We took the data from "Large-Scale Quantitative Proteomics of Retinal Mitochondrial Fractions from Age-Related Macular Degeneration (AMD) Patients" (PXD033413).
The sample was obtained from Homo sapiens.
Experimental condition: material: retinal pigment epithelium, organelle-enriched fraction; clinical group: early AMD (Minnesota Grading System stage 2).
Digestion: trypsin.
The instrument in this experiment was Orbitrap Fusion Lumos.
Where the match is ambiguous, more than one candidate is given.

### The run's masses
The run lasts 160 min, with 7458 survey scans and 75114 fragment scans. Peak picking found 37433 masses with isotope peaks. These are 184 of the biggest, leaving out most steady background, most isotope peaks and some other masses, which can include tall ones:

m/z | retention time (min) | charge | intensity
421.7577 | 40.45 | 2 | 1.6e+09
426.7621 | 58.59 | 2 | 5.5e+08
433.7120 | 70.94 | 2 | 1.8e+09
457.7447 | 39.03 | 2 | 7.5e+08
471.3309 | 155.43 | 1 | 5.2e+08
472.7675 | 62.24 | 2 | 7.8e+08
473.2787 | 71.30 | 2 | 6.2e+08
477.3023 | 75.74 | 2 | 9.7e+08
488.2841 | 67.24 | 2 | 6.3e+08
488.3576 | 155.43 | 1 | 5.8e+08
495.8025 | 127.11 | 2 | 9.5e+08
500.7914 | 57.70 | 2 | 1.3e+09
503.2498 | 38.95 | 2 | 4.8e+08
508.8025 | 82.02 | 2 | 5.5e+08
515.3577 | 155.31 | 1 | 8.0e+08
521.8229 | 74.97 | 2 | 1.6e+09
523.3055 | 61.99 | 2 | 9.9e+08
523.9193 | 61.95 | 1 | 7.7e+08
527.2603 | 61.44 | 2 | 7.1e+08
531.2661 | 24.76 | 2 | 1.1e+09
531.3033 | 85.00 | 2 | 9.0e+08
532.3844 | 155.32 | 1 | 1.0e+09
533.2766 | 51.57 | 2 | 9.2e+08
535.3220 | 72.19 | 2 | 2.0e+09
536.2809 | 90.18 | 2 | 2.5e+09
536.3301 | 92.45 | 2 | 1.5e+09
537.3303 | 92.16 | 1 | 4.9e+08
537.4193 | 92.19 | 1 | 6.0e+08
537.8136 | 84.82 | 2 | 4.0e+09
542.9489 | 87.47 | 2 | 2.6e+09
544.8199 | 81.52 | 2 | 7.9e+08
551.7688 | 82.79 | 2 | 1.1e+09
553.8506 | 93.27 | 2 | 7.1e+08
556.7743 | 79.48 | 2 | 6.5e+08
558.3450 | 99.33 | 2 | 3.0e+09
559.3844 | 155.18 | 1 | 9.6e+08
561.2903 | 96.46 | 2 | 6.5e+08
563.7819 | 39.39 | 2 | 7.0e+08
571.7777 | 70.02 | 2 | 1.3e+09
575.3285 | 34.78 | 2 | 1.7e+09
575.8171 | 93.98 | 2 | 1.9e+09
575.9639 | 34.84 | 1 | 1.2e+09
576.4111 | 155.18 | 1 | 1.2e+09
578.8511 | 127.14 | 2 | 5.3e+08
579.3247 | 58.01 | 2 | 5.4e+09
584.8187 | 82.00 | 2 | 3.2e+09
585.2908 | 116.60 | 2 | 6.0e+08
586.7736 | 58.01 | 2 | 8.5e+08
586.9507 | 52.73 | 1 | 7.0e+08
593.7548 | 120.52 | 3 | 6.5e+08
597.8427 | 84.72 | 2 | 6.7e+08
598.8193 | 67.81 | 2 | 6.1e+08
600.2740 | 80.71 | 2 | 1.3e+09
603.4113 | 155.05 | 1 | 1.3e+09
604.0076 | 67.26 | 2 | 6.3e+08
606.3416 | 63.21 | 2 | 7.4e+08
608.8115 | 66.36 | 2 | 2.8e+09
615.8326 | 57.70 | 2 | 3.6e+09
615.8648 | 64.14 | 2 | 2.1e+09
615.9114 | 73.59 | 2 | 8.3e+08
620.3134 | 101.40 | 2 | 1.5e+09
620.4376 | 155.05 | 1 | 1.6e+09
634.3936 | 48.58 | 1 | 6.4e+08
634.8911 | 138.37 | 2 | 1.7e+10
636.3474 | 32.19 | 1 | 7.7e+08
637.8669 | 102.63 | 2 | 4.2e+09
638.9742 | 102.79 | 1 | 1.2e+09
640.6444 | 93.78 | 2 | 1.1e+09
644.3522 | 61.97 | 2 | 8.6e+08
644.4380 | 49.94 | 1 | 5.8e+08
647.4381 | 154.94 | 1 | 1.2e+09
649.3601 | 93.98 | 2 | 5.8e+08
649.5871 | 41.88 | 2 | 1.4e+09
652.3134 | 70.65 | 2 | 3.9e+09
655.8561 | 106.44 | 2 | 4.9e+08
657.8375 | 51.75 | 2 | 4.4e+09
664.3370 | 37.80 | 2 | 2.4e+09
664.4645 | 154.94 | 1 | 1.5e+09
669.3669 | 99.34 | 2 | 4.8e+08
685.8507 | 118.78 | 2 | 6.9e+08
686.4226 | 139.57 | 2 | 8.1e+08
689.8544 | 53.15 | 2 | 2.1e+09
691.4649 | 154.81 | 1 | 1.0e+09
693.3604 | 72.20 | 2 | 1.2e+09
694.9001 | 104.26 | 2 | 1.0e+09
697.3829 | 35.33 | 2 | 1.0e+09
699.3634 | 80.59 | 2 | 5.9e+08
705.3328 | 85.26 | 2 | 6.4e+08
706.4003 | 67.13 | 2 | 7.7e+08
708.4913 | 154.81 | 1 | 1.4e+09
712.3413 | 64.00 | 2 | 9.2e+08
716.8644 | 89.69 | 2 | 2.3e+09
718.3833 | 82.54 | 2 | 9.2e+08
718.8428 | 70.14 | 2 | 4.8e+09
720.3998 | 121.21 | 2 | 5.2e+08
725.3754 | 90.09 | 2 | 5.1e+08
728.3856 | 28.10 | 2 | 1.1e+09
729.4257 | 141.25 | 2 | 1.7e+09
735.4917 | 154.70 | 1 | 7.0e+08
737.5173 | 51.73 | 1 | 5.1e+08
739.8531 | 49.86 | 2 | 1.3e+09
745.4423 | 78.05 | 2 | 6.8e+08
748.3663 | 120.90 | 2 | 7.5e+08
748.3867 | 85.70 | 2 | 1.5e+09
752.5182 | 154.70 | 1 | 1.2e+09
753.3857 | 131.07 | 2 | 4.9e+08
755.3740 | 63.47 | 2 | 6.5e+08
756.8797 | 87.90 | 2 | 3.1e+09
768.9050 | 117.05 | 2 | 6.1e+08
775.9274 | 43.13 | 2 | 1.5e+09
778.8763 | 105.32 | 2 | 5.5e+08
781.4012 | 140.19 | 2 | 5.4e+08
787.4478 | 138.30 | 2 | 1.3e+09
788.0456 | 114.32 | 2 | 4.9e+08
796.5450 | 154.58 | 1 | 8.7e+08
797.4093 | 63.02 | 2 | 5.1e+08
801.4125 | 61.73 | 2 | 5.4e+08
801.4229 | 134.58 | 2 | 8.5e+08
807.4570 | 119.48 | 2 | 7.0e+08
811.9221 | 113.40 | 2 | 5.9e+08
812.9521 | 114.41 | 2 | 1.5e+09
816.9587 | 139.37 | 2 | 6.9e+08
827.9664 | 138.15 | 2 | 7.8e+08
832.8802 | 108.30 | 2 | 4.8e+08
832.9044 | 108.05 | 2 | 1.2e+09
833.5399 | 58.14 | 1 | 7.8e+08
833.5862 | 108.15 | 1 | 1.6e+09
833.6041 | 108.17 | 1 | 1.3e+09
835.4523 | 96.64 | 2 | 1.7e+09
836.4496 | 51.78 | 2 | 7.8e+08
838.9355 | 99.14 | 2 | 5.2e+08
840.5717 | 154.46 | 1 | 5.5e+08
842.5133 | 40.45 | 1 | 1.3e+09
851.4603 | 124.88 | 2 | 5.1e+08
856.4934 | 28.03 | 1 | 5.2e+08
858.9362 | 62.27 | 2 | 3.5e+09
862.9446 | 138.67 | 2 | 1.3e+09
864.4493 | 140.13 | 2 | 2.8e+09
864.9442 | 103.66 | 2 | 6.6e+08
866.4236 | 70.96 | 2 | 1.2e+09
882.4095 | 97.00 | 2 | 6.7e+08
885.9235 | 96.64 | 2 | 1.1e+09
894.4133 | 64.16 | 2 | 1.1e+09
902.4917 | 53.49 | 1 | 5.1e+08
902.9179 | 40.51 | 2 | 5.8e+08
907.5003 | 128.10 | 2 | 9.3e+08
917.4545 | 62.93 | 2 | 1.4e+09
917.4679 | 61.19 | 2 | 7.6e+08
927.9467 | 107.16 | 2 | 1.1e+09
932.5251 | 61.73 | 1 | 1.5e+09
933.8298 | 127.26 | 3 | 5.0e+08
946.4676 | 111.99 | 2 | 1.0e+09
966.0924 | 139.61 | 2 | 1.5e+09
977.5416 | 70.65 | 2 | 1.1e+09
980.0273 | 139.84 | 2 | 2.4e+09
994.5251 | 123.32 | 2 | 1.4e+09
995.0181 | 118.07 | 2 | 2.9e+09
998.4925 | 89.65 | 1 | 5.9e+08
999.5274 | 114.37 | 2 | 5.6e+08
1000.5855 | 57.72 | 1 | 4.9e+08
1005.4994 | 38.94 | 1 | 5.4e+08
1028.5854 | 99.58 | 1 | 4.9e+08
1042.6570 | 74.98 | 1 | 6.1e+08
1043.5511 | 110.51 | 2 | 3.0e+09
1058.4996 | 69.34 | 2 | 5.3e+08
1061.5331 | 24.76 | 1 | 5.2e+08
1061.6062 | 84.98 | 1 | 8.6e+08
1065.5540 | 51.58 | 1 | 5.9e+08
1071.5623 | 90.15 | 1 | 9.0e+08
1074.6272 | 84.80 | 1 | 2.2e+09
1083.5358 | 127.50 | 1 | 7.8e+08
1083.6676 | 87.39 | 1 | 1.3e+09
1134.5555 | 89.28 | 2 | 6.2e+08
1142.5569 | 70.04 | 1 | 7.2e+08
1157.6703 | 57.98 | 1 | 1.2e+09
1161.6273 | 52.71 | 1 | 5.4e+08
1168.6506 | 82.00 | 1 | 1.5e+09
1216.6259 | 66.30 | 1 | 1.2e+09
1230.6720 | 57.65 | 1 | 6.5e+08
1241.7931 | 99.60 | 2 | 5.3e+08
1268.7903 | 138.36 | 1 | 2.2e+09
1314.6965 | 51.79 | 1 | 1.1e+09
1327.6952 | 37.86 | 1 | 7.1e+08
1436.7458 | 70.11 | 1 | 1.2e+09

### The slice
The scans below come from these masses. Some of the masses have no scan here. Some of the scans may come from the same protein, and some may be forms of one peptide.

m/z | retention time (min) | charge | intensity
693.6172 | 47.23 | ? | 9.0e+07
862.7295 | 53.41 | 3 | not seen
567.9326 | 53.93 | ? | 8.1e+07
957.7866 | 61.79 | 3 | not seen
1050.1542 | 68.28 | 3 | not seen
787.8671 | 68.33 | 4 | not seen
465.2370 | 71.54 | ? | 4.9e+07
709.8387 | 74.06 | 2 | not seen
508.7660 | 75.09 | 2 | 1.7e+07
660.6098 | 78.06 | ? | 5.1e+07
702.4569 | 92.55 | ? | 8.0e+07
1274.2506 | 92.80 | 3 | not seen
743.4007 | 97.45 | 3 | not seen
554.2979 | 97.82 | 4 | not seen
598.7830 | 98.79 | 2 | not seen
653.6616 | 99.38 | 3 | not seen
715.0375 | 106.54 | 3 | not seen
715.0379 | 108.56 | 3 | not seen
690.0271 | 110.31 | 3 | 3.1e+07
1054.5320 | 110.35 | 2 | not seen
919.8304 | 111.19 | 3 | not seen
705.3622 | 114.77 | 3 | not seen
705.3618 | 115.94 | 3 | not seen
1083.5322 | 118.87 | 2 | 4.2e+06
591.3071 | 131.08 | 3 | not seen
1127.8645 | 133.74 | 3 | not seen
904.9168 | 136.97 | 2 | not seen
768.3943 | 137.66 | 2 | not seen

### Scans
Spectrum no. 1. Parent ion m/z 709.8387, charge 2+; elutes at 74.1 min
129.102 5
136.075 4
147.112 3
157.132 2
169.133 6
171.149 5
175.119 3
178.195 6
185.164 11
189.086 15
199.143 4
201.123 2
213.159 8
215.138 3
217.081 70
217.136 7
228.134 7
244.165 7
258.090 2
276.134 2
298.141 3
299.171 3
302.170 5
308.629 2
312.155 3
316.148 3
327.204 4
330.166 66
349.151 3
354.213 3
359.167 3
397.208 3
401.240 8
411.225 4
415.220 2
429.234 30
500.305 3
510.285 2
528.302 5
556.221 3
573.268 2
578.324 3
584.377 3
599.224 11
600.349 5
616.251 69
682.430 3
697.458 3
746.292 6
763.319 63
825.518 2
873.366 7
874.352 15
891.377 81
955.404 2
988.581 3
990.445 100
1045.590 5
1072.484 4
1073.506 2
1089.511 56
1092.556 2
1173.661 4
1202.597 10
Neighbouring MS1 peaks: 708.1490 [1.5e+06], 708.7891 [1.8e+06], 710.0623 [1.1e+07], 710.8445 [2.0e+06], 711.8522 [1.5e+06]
Top candidate: SEIVVQFPC[Carbamidomethyl]SD[Dehydrated]R
P(correct): 65%
Alternatives: SEIVVQFPC[Carbamidomethyl]S[Dehydrated]DR, probability 25%
Annotation (best match): y1+ (175.119), y3+ (359.167), y5+ (616.251), y6+ (763.319), y7+ (891.377), y8+ (990.445), y9+ (1089.511), y10+ (1202.597), b2+ (217.081), b3+ (330.166), b4+ (429.234), b5+ (528.302), y5-NH3+ (599.224), y6-NH3+ (746.292), y7-H2O+ (873.366), y7-NH3+ (874.352), y9-NH3+ (1072.484), b3-H2O+ (312.155), b4-H2O+ (411.225), a2+ (189.086), a3+ (302.170), a4+ (401.240), a5+ (500.305), int(VV-CO) (171.149), int(IV-CO) (185.164), int(VV) (199.143), int(IV) (213.159), int(VQ) (228.134), int(PC[Carbamidomethyl]) (258.090), int(QF) (276.134), int(VVQ) (327.204)

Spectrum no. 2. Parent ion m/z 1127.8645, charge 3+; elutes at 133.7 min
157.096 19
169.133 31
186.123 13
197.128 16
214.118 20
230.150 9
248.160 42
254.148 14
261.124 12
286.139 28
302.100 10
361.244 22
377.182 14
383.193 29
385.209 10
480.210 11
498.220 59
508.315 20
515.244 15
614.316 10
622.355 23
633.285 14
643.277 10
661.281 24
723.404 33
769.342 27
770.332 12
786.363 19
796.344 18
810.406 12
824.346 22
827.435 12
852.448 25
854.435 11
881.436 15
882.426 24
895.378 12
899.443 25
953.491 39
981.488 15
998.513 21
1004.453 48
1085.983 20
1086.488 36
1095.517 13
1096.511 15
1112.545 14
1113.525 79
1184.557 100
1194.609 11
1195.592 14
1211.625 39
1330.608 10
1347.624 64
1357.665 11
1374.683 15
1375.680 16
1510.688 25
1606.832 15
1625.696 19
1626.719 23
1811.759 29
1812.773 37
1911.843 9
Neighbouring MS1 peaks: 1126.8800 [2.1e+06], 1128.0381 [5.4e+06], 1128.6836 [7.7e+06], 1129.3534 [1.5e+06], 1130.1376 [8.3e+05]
Top candidate: GVEVTDNALVNVYPVGEDYYAC[Carbamidomethyl]TETNFITK
P(correct): 99%
Annotation: y2+ (248.160), y3+ (361.244), y4+ (508.315), y5+ (622.355), y6+ (723.404), y7+ (852.448), y8+ (953.491), y9+ (1113.525), y10+ (1184.557), y11+ (1347.624), y12+ (1510.688), y13+ (1625.696), y15+ (1811.759), y17++ (1004.453), y18++ (1085.983), b2+ (157.096), b3+ (286.139), b4+ (385.209), b8+ (786.363), b9+ (899.443), b10+ (998.513), b11+ (1112.545), b12+ (1211.625), b13+ (1374.683), y2-H2O+ (230.150), y11-NH3+ (1330.608), b8-NH3+ (769.342), b9-H2O+ (881.436), b9-NH3+ (882.426), b10-NH3+ (981.488), b12-NH3+ (1194.609), b13-NH3+ (1357.665), int(PV-CO) (169.133), int(VN-CO) (186.123), int(PV) (197.128), int(VN) (214.118), int(PVG) (254.148), int(YP) (261.124), int(GED) (302.100), int(NVY) (377.182), int(PVGE) (383.193), int(PVGED) (498.220), int(PVGEDY) (661.281), y18++ iso1 (1086.488), b13+ iso1 (1375.680), y15+ iso1 (1812.773)

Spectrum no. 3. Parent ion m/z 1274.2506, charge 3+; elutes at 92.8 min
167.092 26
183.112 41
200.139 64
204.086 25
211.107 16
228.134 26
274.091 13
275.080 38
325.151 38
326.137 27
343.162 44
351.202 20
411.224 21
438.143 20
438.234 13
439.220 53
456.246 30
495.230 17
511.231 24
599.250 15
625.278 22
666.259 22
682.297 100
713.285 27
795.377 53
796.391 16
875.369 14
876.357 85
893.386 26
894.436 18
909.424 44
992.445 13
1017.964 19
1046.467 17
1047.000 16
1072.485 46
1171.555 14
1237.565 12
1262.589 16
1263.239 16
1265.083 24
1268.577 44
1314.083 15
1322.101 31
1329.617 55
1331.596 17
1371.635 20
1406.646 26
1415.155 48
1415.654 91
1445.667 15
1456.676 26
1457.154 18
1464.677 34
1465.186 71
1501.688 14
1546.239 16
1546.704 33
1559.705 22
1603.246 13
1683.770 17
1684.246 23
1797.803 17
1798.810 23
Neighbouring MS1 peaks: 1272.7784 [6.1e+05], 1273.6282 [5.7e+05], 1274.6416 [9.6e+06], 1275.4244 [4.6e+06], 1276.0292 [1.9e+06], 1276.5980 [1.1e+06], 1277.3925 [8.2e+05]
Top candidate: QVDLC[Carbamidomethyl]NYVSVNGATAH[Carbamidomethyl]PHIENDGTVYNIGNC[Carbamidomethyl]FGK
P(correct): 45%
Alternatives: QVDLC[Carbamidomethyl]NYVSVNGATAHPH[Carbamidomethyl]IENDGTVYNIGNC[Carbamidomethyl]FGK, probability 25%
Annotation (best match): y3+ (351.202), y4+ (511.231), y5+ (625.278), y6+ (682.297), y7+ (795.377), y8+ (909.424), y9+ (1072.485), y10+ (1171.555), y12+ (1329.617), y18++ (1017.964), y23++ (1265.083), y24++ (1322.101), y25++ (1371.635), y26++ (1415.155), y27++ (1464.677), y28++ (1546.239), y29++ (1603.246), b2+ (228.134), b3+ (343.162), b4+ (456.246), b7+ (893.386), b8+ (992.445), b26++ (1456.676), y26-NH3++ (1406.646), b2-NH3+ (211.107), b3-H2O+ (325.151), b3-NH3+ (326.137), b4-H2O+ (438.234), b4-NH3+ (439.220), b5-NH3+ (599.250), b6-NH3+ (713.285), b7-H2O+ (875.369), b7-NH3+ (876.357), b12-H2O+ (1331.596), b22-H2O++ (1237.565), a2+ (200.139), p-NH3+++ (1268.577), int(C[Carbamidomethyl]N) (275.080), int(C[Carbamidomethyl]NY) (438.143), y26++ iso1 (1415.654), y27++ iso1 (1465.186)

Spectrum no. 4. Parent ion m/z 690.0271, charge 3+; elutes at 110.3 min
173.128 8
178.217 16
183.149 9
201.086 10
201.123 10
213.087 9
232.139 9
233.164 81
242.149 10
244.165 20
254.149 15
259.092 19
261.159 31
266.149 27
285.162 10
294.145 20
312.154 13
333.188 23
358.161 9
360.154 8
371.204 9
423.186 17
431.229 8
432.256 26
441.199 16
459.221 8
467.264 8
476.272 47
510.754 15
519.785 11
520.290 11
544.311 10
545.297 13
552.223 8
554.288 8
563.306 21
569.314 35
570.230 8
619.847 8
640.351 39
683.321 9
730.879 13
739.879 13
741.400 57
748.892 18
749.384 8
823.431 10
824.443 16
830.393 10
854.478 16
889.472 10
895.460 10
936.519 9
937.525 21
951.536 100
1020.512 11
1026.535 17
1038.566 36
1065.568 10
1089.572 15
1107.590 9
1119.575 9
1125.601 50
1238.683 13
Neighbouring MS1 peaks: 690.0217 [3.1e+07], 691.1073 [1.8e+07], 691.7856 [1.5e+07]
Top candidate: LFET[Dehydrated]VEELSSPLTAHVTGR
P(correct): 50%
Alternatives: LFE[Dehydrated]TVEELSSPLTAHVTGR, probability 20%; LFETVEE[Dehydrated]LSSPLTAHVTGR, probability 10%; LFETVE[Dehydrated]ELSSPLTAHVTGR, probability 10%
Annotation (best match): y2+ (232.139), y3+ (333.188), y4+ (432.256), y5+ (569.314), y5++ (285.162), y6+ (640.351), y7+ (741.400), y7++ (371.204), y8+ (854.478), y9+ (951.536), y9++ (476.272), y10+ (1038.566), y10++ (519.785), y11+ (1125.601), y11++ (563.306), y12+ (1238.683), y12++ (619.847), y14++ (748.892), b2+ (261.159), b7+ (830.393), y9-H2O++ (467.264), y11-H2O+ (1107.590), y14-H2O++ (739.879), y17-H2O++ (895.460), a2+ (233.164), int(LS-CO) (173.128), int(LS) (201.123), int(ET[Dehydrated]) (213.087), int(EE) (259.092), int(ET[Dehydrated]V-H2O) (294.145), int(ET[Dehydrated]V) (312.154), int(VEE) (358.161), int(FET[Dehydrated]) (360.154), int(ET[Dehydrated]VE) (441.199), int(FET[Dehydrated]V) (459.221), int(PLTAH) (520.290)

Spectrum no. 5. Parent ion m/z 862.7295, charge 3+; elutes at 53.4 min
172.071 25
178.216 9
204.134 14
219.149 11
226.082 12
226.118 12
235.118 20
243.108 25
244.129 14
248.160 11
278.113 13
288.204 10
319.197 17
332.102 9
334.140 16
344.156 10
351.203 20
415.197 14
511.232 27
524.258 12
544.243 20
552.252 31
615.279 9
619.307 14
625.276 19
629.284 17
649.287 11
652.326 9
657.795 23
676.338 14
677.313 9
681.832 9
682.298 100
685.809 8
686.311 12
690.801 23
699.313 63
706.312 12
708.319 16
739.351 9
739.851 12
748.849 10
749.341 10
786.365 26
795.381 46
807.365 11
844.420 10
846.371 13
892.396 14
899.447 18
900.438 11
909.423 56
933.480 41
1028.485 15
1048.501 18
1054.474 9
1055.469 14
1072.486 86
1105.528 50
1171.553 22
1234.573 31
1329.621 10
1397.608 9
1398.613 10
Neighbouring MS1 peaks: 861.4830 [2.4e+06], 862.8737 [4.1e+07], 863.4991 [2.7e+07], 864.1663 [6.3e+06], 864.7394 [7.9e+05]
Top candidate: NGATAHPHIENDGTVYNIGNC[Carbamidomethyl]FGK
P(correct): 99%
Annotation: y2+ (204.134), y3+ (351.203), y4+ (511.232), y5+ (625.276), y6+ (682.298), y7+ (795.381), y8+ (909.423), y9+ (1072.486), y10+ (1171.553), y12+ (1329.621), b2+ (172.071), b3+ (243.108), b4+ (344.156), b5+ (415.197), b6+ (552.252), b8+ (786.365), b9+ (899.447), b10+ (1028.485), b12++ (629.284), b13++ (657.795), b14++ (708.319), y8-NH3+ (892.396), y9-NH3+ (1055.469), b3-NH3+ (226.082), b13-NH3++ (649.287), b14-H2O+ (1397.608), b14-NH3+ (1398.613), b14-H2O++ (699.313), b15-H2O++ (748.849), b15-NH3++ (749.341), a6+ (524.258), int(ATA-H2O) (226.118), int(HP) (235.118), int(ATA) (244.129), int(YN) (278.113), int(GNC[Carbamidomethyl]) (332.102), int(PHIEND) (706.312)

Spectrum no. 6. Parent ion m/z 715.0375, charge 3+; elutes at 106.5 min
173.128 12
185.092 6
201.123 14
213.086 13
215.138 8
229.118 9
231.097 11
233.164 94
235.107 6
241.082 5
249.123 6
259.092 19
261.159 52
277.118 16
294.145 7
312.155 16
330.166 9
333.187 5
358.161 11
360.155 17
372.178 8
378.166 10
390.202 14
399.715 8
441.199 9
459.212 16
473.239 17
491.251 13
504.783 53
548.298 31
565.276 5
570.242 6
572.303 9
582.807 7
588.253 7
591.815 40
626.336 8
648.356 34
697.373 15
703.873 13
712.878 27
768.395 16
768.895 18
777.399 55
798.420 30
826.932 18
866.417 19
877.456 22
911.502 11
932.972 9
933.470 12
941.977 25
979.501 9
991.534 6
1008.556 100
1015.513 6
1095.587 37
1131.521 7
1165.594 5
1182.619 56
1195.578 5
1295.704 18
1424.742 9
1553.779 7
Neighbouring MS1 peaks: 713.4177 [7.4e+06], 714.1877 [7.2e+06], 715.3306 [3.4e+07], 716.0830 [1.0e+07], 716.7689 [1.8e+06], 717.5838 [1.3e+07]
Top candidate: LFETVEELSSPLTAH[Carbamidomethyl]VTGR
P(correct): 75%
Annotation: y3+ (333.187), y5+ (626.336), y6+ (697.373), y7+ (798.420), y7++ (399.715), y8+ (911.502), y9+ (1008.556), y9++ (504.783), y10+ (1095.587), y10++ (548.298), y11+ (1182.619), y11++ (591.815), y12+ (1295.704), y12++ (648.356), y13+ (1424.742), y13++ (712.878), y14+ (1553.779), y14++ (777.399), y15++ (826.932), y16++ (877.456), y17++ (941.977), y18++ (1015.513), b2+ (261.159), b3+ (390.202), b4+ (491.251), y9-NH3+ (991.534), y11-NH3+ (1165.594), y11-H2O++ (582.807), y13-H2O++ (703.873), y14-H2O++ (768.395), y17-H2O++ (932.972), y17-NH3++ (933.470), b4-H2O+ (473.239), b5-H2O+ (572.303), a2+ (233.164), int(TV-CO) (173.128), int(SP) (185.092), int(TV) (201.123), int(ET-H2O) (213.086), int(LT) (215.138), int(VE) (229.118), int(ET) (231.097), int(EE-H2O) (241.082), int(FE-CO) (249.123), int(EE) (259.092), int(FE) (277.118), int(ETV-H2O) (312.155), int(ETV) (330.166), int(VEE) (358.161), int(FET-H2O) (360.155), int(EEL) (372.178), int(FET) (378.166), y14-H2O++ iso1 (768.895)

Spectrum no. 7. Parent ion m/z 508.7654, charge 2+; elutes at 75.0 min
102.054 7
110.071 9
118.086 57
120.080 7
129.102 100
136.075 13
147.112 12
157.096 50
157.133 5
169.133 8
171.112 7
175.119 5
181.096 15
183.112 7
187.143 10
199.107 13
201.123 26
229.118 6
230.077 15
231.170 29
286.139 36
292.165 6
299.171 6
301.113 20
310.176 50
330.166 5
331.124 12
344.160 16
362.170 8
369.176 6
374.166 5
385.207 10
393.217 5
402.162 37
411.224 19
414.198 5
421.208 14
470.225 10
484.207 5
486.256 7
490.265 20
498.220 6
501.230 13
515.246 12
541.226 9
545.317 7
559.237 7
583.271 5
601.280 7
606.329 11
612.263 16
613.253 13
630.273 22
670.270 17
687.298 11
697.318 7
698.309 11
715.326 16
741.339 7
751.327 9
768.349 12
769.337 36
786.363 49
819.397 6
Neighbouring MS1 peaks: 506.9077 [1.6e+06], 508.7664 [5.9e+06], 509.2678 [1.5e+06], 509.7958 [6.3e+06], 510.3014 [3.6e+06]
Against scan 2, the neutral mass is about 2365.06 Da lighter. The peaks in common include that scan's b2+, b3+, b4+ and b8+.
Top candidate: GVEVTDNALV
P(correct): 99%
Annotation: y1+ (118.086), y2+ (231.170), b2+ (157.096), b3+ (286.139), b4+ (385.207), b5+ (486.256), b6+ (601.280), b7+ (715.326), b8+ (786.363), b6-H2O+ (583.271), b7-H2O+ (697.318), b8-H2O+ (768.349), b8-NH3+ (769.337), a2+ (129.102), int(VT-H2O) (183.112), int(VT) (201.123), int(VE) (229.118), int(DN) (230.077), int(NAL) (299.171), int(DNA) (301.113), int(EVT) (330.166), int(TDN) (331.124), int(TDNA) (402.162), int(DNAL) (414.198), imm E (102.054)

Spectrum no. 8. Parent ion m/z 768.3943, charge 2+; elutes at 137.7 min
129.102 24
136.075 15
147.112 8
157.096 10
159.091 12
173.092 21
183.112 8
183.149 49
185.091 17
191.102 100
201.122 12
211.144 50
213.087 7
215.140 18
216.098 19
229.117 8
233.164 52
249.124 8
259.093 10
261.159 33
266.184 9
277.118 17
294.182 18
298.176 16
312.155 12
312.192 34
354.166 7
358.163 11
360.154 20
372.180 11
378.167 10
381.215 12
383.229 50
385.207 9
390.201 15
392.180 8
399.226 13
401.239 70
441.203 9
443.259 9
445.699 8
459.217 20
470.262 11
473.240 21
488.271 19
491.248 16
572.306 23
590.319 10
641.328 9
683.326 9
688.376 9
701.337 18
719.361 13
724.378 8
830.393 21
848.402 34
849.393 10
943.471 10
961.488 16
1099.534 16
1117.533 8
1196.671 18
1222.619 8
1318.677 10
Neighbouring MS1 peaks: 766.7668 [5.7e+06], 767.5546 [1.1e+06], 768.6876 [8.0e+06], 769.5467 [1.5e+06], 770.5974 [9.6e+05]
Top candidate: LFETVEELSSPLTA
P(correct): 99%
Annotation: y2+ (191.102), y4+ (401.239), y5+ (488.271), b2+ (261.159), b3+ (390.201), b4+ (491.248), b5+ (590.319), b6+ (719.361), b7+ (848.402), b8+ (961.488), y2-H2O+ (173.092), y4-H2O+ (383.229), y5-H2O+ (470.262), b4-H2O+ (473.240), b5-H2O+ (572.306), b7-H2O+ (830.393), b8-H2O+ (943.471), b10-H2O+ (1117.533), a2+ (233.164), int(SP-CO) (157.096), int(TV-H2O) (183.112), int(PL-CO) (183.149), int(SP) (185.091), int(TV) (201.122), int(PL) (211.144), int(LT) (215.140), int(VE) (229.117), int(FE-CO) (249.124), int(EE) (259.093), int(FE) (277.118), int(PLT-H2O) (294.182), int(SPL) (298.176), int(PLT) (312.192), int(VEE) (358.163), int(FET-H2O) (360.154), int(FET) (378.167), int(LSSP) (385.207), int(SPLT) (399.226)

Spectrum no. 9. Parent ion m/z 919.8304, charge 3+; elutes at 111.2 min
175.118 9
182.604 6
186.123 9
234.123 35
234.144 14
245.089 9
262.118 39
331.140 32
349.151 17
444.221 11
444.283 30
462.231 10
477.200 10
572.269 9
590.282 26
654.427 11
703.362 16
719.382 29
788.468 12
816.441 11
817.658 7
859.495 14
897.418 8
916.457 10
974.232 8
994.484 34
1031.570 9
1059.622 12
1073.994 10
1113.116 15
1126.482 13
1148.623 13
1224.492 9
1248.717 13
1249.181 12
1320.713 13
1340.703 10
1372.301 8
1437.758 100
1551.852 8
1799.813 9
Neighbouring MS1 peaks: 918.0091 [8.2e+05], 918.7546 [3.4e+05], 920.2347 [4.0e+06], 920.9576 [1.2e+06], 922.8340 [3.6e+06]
Top candidate: NFSIAYNIVK[Carbamidomethyl]IPPLQADKEDPISK
P(correct): 35%
Annotation: y2+ (234.144), y4+ (444.283), y7+ (816.441), y12+ (1340.703), y13+ (1437.758), y13++ (719.382), y18++ (1031.570), y19++ (1113.116), y20++ (1148.623), b2+ (262.118), b3+ (349.151), b4+ (462.231), b11+ (1320.713), b2-NH3+ (245.089), b3-H2O+ (331.140), b4-H2O+ (444.221), a2+ (234.123)

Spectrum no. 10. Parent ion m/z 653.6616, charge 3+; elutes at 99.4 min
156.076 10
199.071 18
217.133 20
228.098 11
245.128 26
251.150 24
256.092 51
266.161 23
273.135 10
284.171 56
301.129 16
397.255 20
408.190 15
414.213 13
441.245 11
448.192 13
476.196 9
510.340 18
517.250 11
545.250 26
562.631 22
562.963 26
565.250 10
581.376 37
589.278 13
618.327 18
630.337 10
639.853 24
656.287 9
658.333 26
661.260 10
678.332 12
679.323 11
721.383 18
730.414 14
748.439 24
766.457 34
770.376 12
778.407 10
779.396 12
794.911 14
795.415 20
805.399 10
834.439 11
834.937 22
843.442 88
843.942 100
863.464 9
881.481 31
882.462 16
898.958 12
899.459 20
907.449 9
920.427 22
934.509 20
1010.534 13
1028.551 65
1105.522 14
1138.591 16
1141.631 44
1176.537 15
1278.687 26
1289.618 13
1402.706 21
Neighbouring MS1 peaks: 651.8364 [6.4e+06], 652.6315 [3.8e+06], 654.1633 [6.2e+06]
Top candidate: GSEPFYHLFDGQALLHK
P(correct): 99%
Annotation: y2+ (284.171), y3+ (397.255), y4+ (510.340), y5+ (581.376), y7+ (766.457), y8+ (881.481), y8++ (441.245), y9+ (1028.551), y10+ (1141.631), y11+ (1278.687), y11++ (639.853), y12++ (721.383), y13++ (794.911), y14++ (843.442), y14+++ (562.631), y2-H2O+ (266.161), y8-H2O+ (863.464), y9-H2O+ (1010.534), y14-H2O++ (834.439), y14-NH3++ (834.937), y15-H2O++ (898.958), y15-NH3++ (899.459), b3-H2O+ (256.092), int(PF-CO) (217.133), int(PF) (245.128), int(HL) (251.150), int(YH-CO) (273.135), int(YH) (301.129), int(PFY) (408.190), int(YHL) (414.213), int(PFYH) (545.250), int(PFYHL) (658.333), int(PFYHLF) (805.399), y14+++ iso1 (562.963), y13++ iso1 (795.415), y14++ iso1 (843.942)

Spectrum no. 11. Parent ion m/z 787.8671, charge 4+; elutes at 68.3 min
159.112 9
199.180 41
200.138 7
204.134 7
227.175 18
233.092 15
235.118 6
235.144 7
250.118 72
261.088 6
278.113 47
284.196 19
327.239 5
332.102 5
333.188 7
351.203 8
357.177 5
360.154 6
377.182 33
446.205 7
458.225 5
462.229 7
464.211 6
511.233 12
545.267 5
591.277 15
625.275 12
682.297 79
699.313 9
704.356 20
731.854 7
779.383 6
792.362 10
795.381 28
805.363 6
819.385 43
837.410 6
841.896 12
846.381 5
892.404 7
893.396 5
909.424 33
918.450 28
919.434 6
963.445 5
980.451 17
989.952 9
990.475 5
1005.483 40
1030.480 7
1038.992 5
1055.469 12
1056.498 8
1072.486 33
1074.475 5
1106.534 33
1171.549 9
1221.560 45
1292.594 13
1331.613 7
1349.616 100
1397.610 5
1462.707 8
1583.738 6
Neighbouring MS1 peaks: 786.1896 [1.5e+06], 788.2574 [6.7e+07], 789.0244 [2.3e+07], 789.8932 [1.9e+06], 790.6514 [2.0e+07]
Against scan 5, the neutral mass is about 562.27 Da heavier. The peaks in common include scan 5's y3+, y4+, y5+, y6+, y7+, y8+, y9+ and y10+.
Top candidate: NYVSVNGATAHPHIENDGTVYNIGNC[Carbamidomethyl]FGK
P(correct): 90%
Annotation: y2+ (204.134), y3+ (351.203), y4+ (511.233), y5+ (625.275), y6+ (682.297), y7+ (795.381), y8+ (909.424), y9+ (1072.486), y10+ (1171.549), b2+ (278.113), b3+ (377.182), b4+ (464.211), b20++ (1038.992), y8-NH3+ (892.404), y9-NH3+ (1055.469), b2-NH3+ (261.088), b3-NH3+ (360.154), b4-H2O+ (446.205), b5-H2O+ (545.267), b13-NH3+ (1331.613), b19-H2O++ (980.451), b20-NH3++ (1030.480), a2+ (250.118), int(HP) (235.118), int(GNC[Carbamidomethyl]) (332.102), int(IEN) (357.177)

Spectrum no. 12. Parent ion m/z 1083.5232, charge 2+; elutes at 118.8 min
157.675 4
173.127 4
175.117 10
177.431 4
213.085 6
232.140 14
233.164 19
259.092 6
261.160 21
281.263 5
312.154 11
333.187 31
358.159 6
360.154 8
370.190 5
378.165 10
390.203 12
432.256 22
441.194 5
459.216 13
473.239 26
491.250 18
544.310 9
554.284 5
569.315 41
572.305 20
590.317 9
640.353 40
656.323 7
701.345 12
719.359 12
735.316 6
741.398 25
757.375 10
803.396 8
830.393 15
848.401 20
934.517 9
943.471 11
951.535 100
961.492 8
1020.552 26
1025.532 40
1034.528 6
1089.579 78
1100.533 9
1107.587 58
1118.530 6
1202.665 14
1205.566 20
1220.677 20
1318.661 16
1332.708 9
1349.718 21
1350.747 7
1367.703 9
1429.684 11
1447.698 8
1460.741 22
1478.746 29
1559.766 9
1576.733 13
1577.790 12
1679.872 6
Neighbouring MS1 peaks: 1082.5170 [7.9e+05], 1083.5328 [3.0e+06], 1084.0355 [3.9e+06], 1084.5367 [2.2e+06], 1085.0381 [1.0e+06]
Against scan 8, this peptide measures about 630.26 Da heavier. The peaks in common include scan 8's b2+, b3+, b4+, b5+, b6+, b7+ and b8+. Moved by the same mass: scan 8's y5+ to 1118.530 (y10+ here).
Top candidate: LFETVEELSS[Phospho]PLTAHVTGR
P(correct): 99%
Annotation: y1+ (175.117), y2+ (232.140), y3+ (333.187), y4+ (432.256), y5+ (569.315), y6+ (640.353), y7+ (741.398), y9+ (951.535), y10+ (1118.530), y11+ (1205.566), y12+ (1318.661), y13+ (1447.698), y14+ (1576.733), b2+ (261.160), b3+ (390.203), b4+ (491.250), b5+ (590.317), b6+ (719.359), b7+ (848.401), b8+ (961.492), y9-NH3+ (934.517), y10-H3PO4+ (1020.552), y10-H2O+ (1100.533), y11-H3PO4+ (1107.587), y12-H3PO4+ (1220.677), y13-H3PO4+ (1349.718), y13-H2O+ (1429.684), y14-H3PO4+ (1478.746), b4-H2O+ (473.239), b5-H2O+ (572.305), b6-H2O+ (701.345), b7-H2O+ (830.393), b8-H2O+ (943.471), a2+ (233.164), p-H3PO4++ (1034.528), int(EE) (259.092), int(VEE) (358.159), int(FET-H2O) (360.154), int(FET) (378.165)

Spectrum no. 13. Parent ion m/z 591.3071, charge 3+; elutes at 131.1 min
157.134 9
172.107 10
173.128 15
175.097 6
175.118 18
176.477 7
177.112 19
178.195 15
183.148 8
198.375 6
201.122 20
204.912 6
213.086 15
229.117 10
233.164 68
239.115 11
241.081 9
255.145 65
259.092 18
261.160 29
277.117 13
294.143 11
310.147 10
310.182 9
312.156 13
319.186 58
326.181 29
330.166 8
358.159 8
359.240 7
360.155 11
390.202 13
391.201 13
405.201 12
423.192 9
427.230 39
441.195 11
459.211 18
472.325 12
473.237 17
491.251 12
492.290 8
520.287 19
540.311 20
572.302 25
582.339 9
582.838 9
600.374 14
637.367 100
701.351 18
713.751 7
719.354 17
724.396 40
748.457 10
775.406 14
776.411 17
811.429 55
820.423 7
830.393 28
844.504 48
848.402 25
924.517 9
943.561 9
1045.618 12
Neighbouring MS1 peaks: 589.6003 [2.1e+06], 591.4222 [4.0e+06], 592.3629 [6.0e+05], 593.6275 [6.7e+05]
Compared with scan 8, the neutral mass is about 236.13 Da heavier. Recurring here: that scan's b2+, b3+, b4+, b6+ and b7+. Moved by the same mass: that scan's y2+ to 427.230 (y4+ here), y4+ to 637.367 (y6+ here), y5+ to 724.396 (y7+ here).
Top candidate: LFETVEELSSPLTAHV
P(correct): 99%
Annotation: y2+ (255.145), y3+ (326.181), y4+ (427.230), y5+ (540.311), y6+ (637.367), y6++ (319.186), y7+ (724.396), y8+ (811.429), y9+ (924.517), b2+ (261.160), b3+ (390.202), b4+ (491.251), b6+ (719.354), b7+ (848.402), y6-H2O++ (310.182), b4-H2O+ (473.237), b5-H2O+ (572.302), b6-H2O+ (701.351), b7-H2O+ (830.393), a2+ (233.164), int(TV-CO) (173.128), int(TV) (201.122), int(VE) (229.117), int(EE-H2O) (241.081), int(EE) (259.092), int(FE) (277.117), int(ETV-H2O) (312.156), int(ETV) (330.166), int(VEE) (358.159), int(ETVE) (459.211), int(PLTAH) (520.287)

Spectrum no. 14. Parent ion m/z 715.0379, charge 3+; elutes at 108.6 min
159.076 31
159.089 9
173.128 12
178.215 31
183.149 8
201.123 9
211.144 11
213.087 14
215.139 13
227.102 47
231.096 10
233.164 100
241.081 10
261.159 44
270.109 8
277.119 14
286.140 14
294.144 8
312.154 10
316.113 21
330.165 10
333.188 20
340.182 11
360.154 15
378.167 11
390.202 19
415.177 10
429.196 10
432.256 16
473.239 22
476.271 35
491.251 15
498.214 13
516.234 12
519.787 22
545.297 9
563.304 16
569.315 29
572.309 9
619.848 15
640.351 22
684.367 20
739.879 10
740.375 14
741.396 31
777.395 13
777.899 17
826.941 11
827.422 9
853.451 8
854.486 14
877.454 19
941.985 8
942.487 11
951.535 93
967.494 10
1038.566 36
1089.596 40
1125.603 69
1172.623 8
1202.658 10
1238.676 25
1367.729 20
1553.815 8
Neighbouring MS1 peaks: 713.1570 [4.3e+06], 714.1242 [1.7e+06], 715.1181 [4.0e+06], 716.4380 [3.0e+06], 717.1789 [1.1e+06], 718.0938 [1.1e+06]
Against scan 12, the neutral mass is about 22.94 Da lighter. Shared peaks include that scan's b3+, b4+, y3+, y4+, y5+, y6+, y7+ and y9+.
Top candidate: LFETVE[Carbamidomethyl]ELSSPLTAHVTGR
P(correct): 90%
Annotation: y3+ (333.188), y4+ (432.256), y5+ (569.315), y6+ (640.351), y7+ (741.396), y8+ (854.486), y9+ (951.535), y9++ (476.271), y10+ (1038.566), y10++ (519.787), y11+ (1125.603), y11++ (563.304), y12+ (1238.676), y12++ (619.848), y13+ (1367.729), y13++ (684.367), y14++ (777.395), y15++ (826.941), y16++ (877.454), y17++ (941.985), b2+ (261.159), b3+ (390.202), b4+ (491.251), b4-H2O+ (473.239), b5-H2O+ (572.309), a2+ (233.164), int(TG) (159.076), int(TV-CO) (173.128), int(PL-CO) (183.149), int(TV) (201.123), int(PL) (211.144), int(ET-H2O) (213.087), int(LT) (215.139), int(ET) (231.096), int(FE) (277.119), int(VE[Carbamidomethyl]) (286.140), int(ETV-H2O) (312.154), int(E[Carbamidomethyl]E) (316.113), int(ETV) (330.165), int(FET-H2O) (360.154), int(FET) (378.167), int(E[Carbamidomethyl]EL) (429.196), int(ETVE[Carbamidomethyl]) (516.234), y14++ iso1 (777.899), y17++ iso1 (942.487)

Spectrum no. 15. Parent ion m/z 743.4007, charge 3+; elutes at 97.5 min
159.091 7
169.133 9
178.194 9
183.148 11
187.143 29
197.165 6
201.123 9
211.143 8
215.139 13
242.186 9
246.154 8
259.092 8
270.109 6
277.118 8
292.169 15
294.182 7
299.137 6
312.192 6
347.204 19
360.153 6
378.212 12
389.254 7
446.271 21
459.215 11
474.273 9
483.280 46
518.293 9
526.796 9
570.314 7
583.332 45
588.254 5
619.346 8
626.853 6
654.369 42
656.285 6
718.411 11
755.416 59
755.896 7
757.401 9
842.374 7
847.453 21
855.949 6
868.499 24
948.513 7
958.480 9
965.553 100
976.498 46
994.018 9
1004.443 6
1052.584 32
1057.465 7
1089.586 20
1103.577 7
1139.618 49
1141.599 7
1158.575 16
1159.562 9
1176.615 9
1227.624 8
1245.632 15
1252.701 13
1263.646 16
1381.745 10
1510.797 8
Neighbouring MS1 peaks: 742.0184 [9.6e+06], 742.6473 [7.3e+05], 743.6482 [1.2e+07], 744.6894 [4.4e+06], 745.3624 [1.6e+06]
Top candidate: KLFETVEELSSPLTAHVTGR[Methyl]
P(correct): 85%
Annotation: y2+ (246.154), y3+ (347.204), y4+ (446.271), y5+ (583.332), y5++ (292.169), y6+ (654.369), y7+ (755.416), y7++ (378.212), y8+ (868.499), y9+ (965.553), y9++ (483.280), y10+ (1052.584), y10++ (526.796), y11+ (1139.618), y11++ (570.314), y12+ (1252.701), y12++ (626.853), y13+ (1381.745), y14+ (1510.797), y14++ (755.896), y16++ (855.949), y18++ (994.018), b2+ (242.186), b3+ (389.254), b4+ (518.293), b5+ (619.346), b6+ (718.411), b7+ (847.453), b8+ (976.498), b9+ (1089.586), b10+ (1176.615), b11+ (1263.646), y9-H2O++ (474.273), b8-H2O+ (958.480), b11-H2O+ (1245.632), int(PL-CO) (183.148), int(LT-CO) (187.143), int(TV) (201.123), int(PL) (211.143), int(LT) (215.139), int(EE) (259.092), int(FE) (277.118), int(PLT-H2O) (294.182), int(PLT) (312.192)

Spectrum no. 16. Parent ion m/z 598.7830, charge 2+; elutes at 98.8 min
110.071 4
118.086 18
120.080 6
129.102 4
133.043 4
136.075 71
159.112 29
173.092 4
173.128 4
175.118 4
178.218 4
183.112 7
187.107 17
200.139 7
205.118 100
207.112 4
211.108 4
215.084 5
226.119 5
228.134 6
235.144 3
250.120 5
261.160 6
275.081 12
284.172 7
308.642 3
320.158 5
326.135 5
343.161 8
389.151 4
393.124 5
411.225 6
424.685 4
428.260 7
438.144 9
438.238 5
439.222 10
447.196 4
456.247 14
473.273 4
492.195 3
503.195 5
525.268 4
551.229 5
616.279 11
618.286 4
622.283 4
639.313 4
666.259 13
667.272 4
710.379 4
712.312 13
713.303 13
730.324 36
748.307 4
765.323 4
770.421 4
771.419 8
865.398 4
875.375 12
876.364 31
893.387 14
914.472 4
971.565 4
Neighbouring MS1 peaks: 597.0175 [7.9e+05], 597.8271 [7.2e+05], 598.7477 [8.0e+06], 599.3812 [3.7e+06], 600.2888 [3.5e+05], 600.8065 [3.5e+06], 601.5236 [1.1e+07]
Top candidate: QVDLC[Carbamidomethyl]NYVSV
P(correct): 99%
Annotation: y1+ (118.086), y2+ (205.118), b2+ (228.134), b3+ (343.161), b4+ (456.247), b5+ (616.279), b6+ (730.324), b7+ (893.387), y2-H2O+ (187.107), b2-NH3+ (211.108), b3-NH3+ (326.135), b4-H2O+ (438.238), b4-NH3+ (439.222), b6-H2O+ (712.312), b6-NH3+ (713.303), b7-H2O+ (875.375), b7-NH3+ (876.364), a2+ (200.139), int(C[Carbamidomethyl]N) (275.081), int(DLC[Carbamidomethyl]) (389.151), int(C[Carbamidomethyl]NY) (438.144), int(DLC[Carbamidomethyl]N) (503.195), int(LC[Carbamidomethyl]NY) (551.229), imm C(cam) (133.043), imm Y (136.075)

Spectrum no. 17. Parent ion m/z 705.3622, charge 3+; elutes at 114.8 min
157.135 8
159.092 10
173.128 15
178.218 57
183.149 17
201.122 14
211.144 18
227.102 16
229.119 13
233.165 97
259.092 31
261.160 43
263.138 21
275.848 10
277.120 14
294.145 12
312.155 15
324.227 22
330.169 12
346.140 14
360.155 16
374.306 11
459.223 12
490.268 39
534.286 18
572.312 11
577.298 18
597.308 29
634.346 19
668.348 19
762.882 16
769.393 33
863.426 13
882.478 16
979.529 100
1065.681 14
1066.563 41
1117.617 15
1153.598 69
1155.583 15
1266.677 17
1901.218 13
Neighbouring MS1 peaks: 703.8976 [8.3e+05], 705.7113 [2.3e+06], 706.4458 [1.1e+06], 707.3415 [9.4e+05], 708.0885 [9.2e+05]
Against scan 12, the neutral mass is about 51.97 Da lighter. Shared peaks include that scan's b2+. Shifted by that mass: scan 12's y10+ to 1066.563, y11+ to 1153.598, y12+ to 1266.677.
Top candidate: LFETVEELSSPLTAHVT[Formyl]GR
P(correct): 85%
Annotation: y5+ (597.308), y6+ (668.348), y7+ (769.393), y8+ (882.478), y9+ (979.529), y9++ (490.268), y10+ (1066.563), y11+ (1153.598), y11++ (577.298), y12+ (1266.677), y14++ (762.882), b2+ (261.160), b5-H2O+ (572.312), a2+ (233.165), int(TV-CO) (173.128), int(PL-CO) (183.149), int(TV) (201.122), int(PL) (211.144), int(VE) (229.119), int(EE) (259.092), int(FE) (277.120)

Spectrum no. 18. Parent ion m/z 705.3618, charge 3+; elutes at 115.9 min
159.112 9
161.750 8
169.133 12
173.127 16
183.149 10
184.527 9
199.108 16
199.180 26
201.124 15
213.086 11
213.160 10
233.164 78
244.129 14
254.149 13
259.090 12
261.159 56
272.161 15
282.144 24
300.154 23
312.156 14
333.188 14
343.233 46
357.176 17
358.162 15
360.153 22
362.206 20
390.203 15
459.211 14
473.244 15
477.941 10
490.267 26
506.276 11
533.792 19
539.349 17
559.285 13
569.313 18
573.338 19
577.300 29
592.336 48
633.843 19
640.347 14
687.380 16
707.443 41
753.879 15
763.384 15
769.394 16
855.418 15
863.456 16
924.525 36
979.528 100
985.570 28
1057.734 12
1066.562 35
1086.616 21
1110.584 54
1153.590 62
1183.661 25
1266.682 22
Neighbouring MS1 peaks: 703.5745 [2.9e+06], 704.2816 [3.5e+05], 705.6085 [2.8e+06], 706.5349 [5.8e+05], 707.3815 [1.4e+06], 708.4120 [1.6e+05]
The same precursor as scan 17. A modification may sit on another residue here, which would move the fragments between the two sites. The peaks in common include scan 17's b2+, y7+, y9+, y9++, y10+, y11+, y11++ and y12+.
Top candidate: LFETVEELSSPLT[Formyl]AHVTGR
P(correct): 90%
Annotation: y3+ (333.188), y5+ (569.313), y6+ (640.347), y7+ (769.394), y9+ (979.528), y9++ (490.267), y10+ (1066.562), y10++ (533.792), y11+ (1153.590), y11++ (577.300), y12+ (1266.682), y12++ (633.843), b2+ (261.159), b3+ (390.203), y14-H2O++ (753.879), b4-H2O+ (473.244), a2+ (233.164), a3+ (362.206), int(TV-CO) (173.127), int(TV) (201.124), int(EE) (259.090), int(VEE) (358.162), int(ETVE) (459.211)

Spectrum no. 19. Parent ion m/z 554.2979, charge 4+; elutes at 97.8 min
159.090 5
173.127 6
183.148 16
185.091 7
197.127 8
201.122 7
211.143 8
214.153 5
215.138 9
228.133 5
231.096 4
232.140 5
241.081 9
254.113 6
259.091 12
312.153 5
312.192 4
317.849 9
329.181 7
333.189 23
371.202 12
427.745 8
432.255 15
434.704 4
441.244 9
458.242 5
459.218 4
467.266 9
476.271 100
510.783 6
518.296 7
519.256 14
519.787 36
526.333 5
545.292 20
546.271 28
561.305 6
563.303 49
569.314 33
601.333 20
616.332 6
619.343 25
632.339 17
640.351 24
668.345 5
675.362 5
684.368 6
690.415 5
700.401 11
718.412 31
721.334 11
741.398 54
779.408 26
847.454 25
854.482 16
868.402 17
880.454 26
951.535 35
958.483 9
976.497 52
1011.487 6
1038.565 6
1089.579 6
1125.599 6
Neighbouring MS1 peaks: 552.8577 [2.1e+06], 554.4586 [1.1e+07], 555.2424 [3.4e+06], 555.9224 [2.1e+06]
Relative to scan 15, the neutral mass is about 14.02 Da lighter. The peaks in common include that scan's b4+, b5+, b6+, b7+, b8+ and b9+. Moved by the same mass: that scan's y2+ to 232.140, y3+ to 333.189, y4+ to 432.255, y5+ to 569.314, y6+ to 640.351.
Top candidate: KLFETVEELSSPLTAHVTGR
P(correct): 99%
Annotation: y2+ (232.140), y3+ (333.189), y4+ (432.255), y5+ (569.314), y6+ (640.351), y7+ (741.398), y7++ (371.202), y8+ (854.482), y8++ (427.745), y9+ (951.535), y9++ (476.271), y9+++ (317.849), y10+ (1038.565), y10++ (519.787), y11+ (1125.599), y11++ (563.303), y13++ (684.368), b4+ (518.296), b5+ (619.343), b6+ (718.412), b7+ (847.454), b8+ (976.497), b9+ (1089.579), b9++ (545.292), y9-H2O++ (467.266), y10-H2O++ (510.783), y13-H2O++ (675.362), b5-H2O+ (601.333), b6-H2O+ (700.401), b8-H2O+ (958.483), b14-NH3++ (779.408), a6+ (690.415), int(TV-CO) (173.127), int(PL-CO) (183.148), int(SP) (185.091), int(LT-H2O) (197.127), int(TV) (201.122), int(PL) (211.143), int(LT) (215.138), int(ET) (231.096), int(EE-H2O) (241.081), int(EE) (259.091), int(PLT) (312.192)

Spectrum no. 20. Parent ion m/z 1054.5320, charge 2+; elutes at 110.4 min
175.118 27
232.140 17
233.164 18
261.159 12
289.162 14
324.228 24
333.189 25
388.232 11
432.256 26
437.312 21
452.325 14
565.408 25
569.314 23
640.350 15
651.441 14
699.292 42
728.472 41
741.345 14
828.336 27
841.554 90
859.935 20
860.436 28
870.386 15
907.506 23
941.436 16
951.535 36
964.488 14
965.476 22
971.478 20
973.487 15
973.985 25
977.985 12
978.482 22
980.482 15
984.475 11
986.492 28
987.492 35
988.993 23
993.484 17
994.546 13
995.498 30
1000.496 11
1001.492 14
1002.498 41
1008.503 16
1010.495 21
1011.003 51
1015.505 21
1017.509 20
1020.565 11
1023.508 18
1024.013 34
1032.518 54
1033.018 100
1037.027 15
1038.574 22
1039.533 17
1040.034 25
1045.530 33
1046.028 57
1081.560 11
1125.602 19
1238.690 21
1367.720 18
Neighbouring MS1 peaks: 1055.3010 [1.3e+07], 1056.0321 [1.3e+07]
Against scan 14, this peptide measures about 35.04 Da lighter. Recurring here: that scan's y4+, y5+, y6+, y9+, y10+, y11+, y12+ and y13+. Moved by the same mass, divided by the ion's charge: that scan's y16++ to 859.935.
Top candidate: LFETVEELSSPLTAHVTGR and a sodium ion in place of a proton (+21.982 Da), position not fixed by the fragments
P(correct): 90%
Annotation: y1+ (175.118), y2+ (232.140), y3+ (333.189), y4+ (432.256), y5+ (569.314), y6+ (640.350), y9+ (951.535), y10+ (1038.574), y11+ (1125.602), y12+ (1238.690), y13+ (1367.720), y16++ (859.935), b2+ (261.159), b6+ (741.345), b7+ (870.386), y10-H2O+ (1020.565), y18-H2O++ (988.993), a2+ (233.164), p-H2O++ (1045.530), p-NH3++ (1046.028), y16++ iso1 (860.436)

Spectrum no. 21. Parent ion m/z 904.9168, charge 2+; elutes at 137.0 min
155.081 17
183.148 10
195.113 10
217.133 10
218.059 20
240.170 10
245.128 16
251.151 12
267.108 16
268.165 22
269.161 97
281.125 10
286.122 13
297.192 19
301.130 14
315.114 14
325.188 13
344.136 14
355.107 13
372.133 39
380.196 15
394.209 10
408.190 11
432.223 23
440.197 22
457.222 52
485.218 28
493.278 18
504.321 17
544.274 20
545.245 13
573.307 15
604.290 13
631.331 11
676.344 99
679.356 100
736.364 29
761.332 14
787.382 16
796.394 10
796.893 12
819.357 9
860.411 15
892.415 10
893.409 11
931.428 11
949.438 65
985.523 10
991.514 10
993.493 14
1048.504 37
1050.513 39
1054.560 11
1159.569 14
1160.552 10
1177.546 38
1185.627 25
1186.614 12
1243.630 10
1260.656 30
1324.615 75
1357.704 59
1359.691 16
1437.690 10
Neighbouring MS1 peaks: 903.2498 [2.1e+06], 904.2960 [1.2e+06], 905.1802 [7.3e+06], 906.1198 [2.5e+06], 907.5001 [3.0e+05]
Top candidate: C[Carbamidomethyl]GPGLFEVGSEPFYHL
P(correct): 99%
Annotation: y2+ (269.161), y3+ (432.223), y5+ (676.344), y7+ (892.415), y8+ (949.438), y9+ (1048.504), y10+ (1177.546), y11+ (1324.615), y12+ (1437.690), y14++ (796.394), b2+ (218.059), b3+ (315.114), b4+ (372.133), b5+ (485.218), b7+ (761.332), y2-H2O+ (251.151), y6-H2O+ (787.382), y8-H2O+ (931.428), a4+ (344.136), a5+ (457.222), int(GP) (155.081), int(PF-CO) (217.133), int(PF) (245.128), int(PGL) (268.165), int(YH) (301.130), int(GPGL) (325.188), int(PFY) (408.190), int(PGLFE) (544.274), int(PFYH) (545.245), y14++ iso1 (796.893)

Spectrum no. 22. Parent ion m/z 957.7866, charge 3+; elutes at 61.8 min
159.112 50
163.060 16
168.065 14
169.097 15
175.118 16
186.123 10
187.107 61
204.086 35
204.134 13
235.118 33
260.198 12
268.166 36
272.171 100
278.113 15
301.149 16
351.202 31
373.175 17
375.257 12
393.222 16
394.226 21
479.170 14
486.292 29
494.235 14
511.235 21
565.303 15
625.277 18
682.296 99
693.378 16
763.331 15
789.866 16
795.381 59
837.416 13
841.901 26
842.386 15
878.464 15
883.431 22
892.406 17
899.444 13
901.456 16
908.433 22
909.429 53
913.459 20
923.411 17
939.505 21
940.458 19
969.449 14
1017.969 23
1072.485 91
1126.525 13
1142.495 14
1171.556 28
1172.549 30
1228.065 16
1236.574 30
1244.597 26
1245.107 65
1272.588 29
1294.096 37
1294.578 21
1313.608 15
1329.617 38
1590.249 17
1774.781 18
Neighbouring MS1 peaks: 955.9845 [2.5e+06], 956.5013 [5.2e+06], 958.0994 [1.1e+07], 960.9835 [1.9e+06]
Compared with scan 11, the neutral mass is about 277.10 Da lighter. Shared peaks include that scan's y3+, y4+, y5+, y6+, y7+, y8+, y9+ and y10+. Shifted by that mass: scan 11's b4+ to 187.107 (b2+ here).
Top candidate: VSVNGATAHPHIENDGTVYNIGNC[Carbamidomethyl]FGK
P(correct): 99%
Annotation: y2+ (204.134), y3+ (351.202), y4+ (511.235), y5+ (625.277), y6+ (682.296), y7+ (795.381), y8+ (909.429), y9+ (1072.485), y10+ (1171.556), y11+ (1272.588), y12+ (1329.617), y17++ (969.449), y18++ (1017.969), y21++ (1172.549), y23++ (1236.574), b2+ (187.107), b9+ (837.416), y2-H2O+ (186.123), y8-NH3+ (892.406), y23-NH3++ (1228.065), b2-H2O+ (169.097), b3-H2O+ (268.166), b17-H2O++ (841.901), b17-NH3++ (842.386), a2+ (159.112), int(HP) (235.118), int(YN) (278.113), int(SVN) (301.149), int(GNC[Carbamidomethyl]F) (479.170), int(HIEN) (494.235)

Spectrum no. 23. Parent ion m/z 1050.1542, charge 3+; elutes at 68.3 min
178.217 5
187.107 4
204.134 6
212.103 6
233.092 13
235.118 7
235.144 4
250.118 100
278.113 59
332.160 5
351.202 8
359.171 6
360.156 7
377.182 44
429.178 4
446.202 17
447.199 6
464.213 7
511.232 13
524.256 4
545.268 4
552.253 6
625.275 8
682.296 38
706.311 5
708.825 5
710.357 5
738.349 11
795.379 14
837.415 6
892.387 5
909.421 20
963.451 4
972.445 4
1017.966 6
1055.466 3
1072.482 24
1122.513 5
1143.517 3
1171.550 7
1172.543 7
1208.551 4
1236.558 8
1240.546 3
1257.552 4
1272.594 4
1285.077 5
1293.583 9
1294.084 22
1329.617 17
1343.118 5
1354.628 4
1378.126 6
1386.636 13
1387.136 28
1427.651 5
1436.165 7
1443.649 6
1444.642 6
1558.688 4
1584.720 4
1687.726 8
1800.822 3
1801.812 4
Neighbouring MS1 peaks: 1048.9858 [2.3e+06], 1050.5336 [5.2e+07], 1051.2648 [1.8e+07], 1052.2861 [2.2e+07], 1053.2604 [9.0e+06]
The same neutral mass as scan 11, at another charge and at about the same time. Shared peaks include scan 11's y3+, y4+, y5+, y6+, y7+, y8+, y9+ and y10+.
Top candidate: NYVSVNGATAHPHIENDGTVYNIGNC[Carbamidomethyl]FGK
P(correct): 99%
Annotation: y2+ (204.134), y3+ (351.202), y4+ (511.232), y5+ (625.275), y6+ (682.296), y7+ (795.379), y8+ (909.421), y9+ (1072.482), y10+ (1171.550), y11+ (1272.594), y12+ (1329.617), y13+ (1444.642), y14+ (1558.688), y15+ (1687.726), y16+ (1800.822), y18++ (1017.966), y21++ (1172.543), y23++ (1236.558), y24++ (1293.583), y25++ (1343.118), y26++ (1386.636), y27++ (1436.165), b2+ (278.113), b3+ (377.182), b4+ (464.213), y2-NH3+ (187.107), y8-NH3+ (892.387), y9-NH3+ (1055.466), y24-NH3++ (1285.077), y26-NH3++ (1378.126), b3-H2O+ (359.171), b3-NH3+ (360.156), b4-H2O+ (446.202), b5-H2O+ (545.268), b17-H2O+ (1801.812), a2+ (250.118), int(HP) (235.118), int(PHIEND) (706.311), y24++ iso1 (1294.084), y26++ iso1 (1387.136)

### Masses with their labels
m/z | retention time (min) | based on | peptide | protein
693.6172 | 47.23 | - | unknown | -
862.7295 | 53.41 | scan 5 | NGATAHPHIENDGTVYNIGNC[Carbamidomethyl]FGK | RPE65
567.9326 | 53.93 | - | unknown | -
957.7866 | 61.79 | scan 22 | VSVNGATAHPHIENDGTVYNIGNC[Carbamidomethyl]FGK | RPE65
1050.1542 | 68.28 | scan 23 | NYVSVNGATAHPHIENDGTVYNIGNC[Carbamidomethyl]FGK | RPE65
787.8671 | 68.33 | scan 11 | NYVSVNGATAHPHIENDGTVYNIGNC[Carbamidomethyl]FGK | RPE65
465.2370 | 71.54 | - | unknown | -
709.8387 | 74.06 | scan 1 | SEIVVQFPC[Carbamidomethyl]SD[Dehydrated]R (site uncertain) | RPE65
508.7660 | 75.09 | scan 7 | GVEVTDNALV | RPE65
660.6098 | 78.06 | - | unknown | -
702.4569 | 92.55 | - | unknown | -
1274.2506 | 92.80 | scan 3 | QVDLC[Carbamidomethyl]NYVSVNGATAH[Carbamidomethyl]PHIENDGTVYNIGNC[Carbamidomethyl]FGK (only a guess) | RPE65, if the peptide is right
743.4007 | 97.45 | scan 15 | KLFETVEELSSPLTAHVTGR[Methyl] | RPE65
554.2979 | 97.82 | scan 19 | KLFETVEELSSPLTAHVTGR | RPE65
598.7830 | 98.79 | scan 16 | QVDLC[Carbamidomethyl]NYVSV | RPE65
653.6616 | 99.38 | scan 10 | GSEPFYHLFDGQALLHK | RPE65
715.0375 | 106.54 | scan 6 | LFETVEELSSPLTAH[Carbamidomethyl]VTGR (uncertain) | RPE65, if the peptide is right
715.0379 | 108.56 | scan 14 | LFETVE[Carbamidomethyl]ELSSPLTAHVTGR | RPE65
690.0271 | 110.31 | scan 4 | LFET[Dehydrated]VEELSSPLTAHVTGR (site uncertain) | RPE65
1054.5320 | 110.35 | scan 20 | LFETVEELSSPLTAHVTGR with a sodium ion in place of a proton (+21.982 Da); the site is not settled | RPE65
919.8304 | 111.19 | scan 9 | NFSIAYNIVK[Carbamidomethyl]IPPLQADKEDPISK (only a guess) | RPE65, if the peptide is right
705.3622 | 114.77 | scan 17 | LFETVEELSSPLTAHVT[Formyl]GR | RPE65
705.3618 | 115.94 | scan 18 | LFETVEELSSPLT[Formyl]AHVTGR | RPE65
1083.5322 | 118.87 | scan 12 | LFETVEELSS[Phospho]PLTAHVTGR | RPE65
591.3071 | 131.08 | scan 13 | LFETVEELSSPLTAHV | RPE65
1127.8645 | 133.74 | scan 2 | GVEVTDNALVNVYPVGEDYYAC[Carbamidomethyl]TETNFITK | RPE65
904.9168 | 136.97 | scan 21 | C[Carbamidomethyl]GPGLFEVGSEPFYHL | RPE65
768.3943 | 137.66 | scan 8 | LFETVEELSSPLTA | RPE65

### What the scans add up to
- Scans 1, 2, 4, 5, 7, 8, 10, 11, 12, 13, 14, 15, 16, 17, 18, 19, 20, 21, 22 and 23: 13 peptides of Retinoid isomerohydrolase (RPE65, Q16518). These scans cover residues 14-33, 45-69, 125-154, 165-198 and 223-234 of its 533 residues. Scans 3, 6 and 9 may belong here too.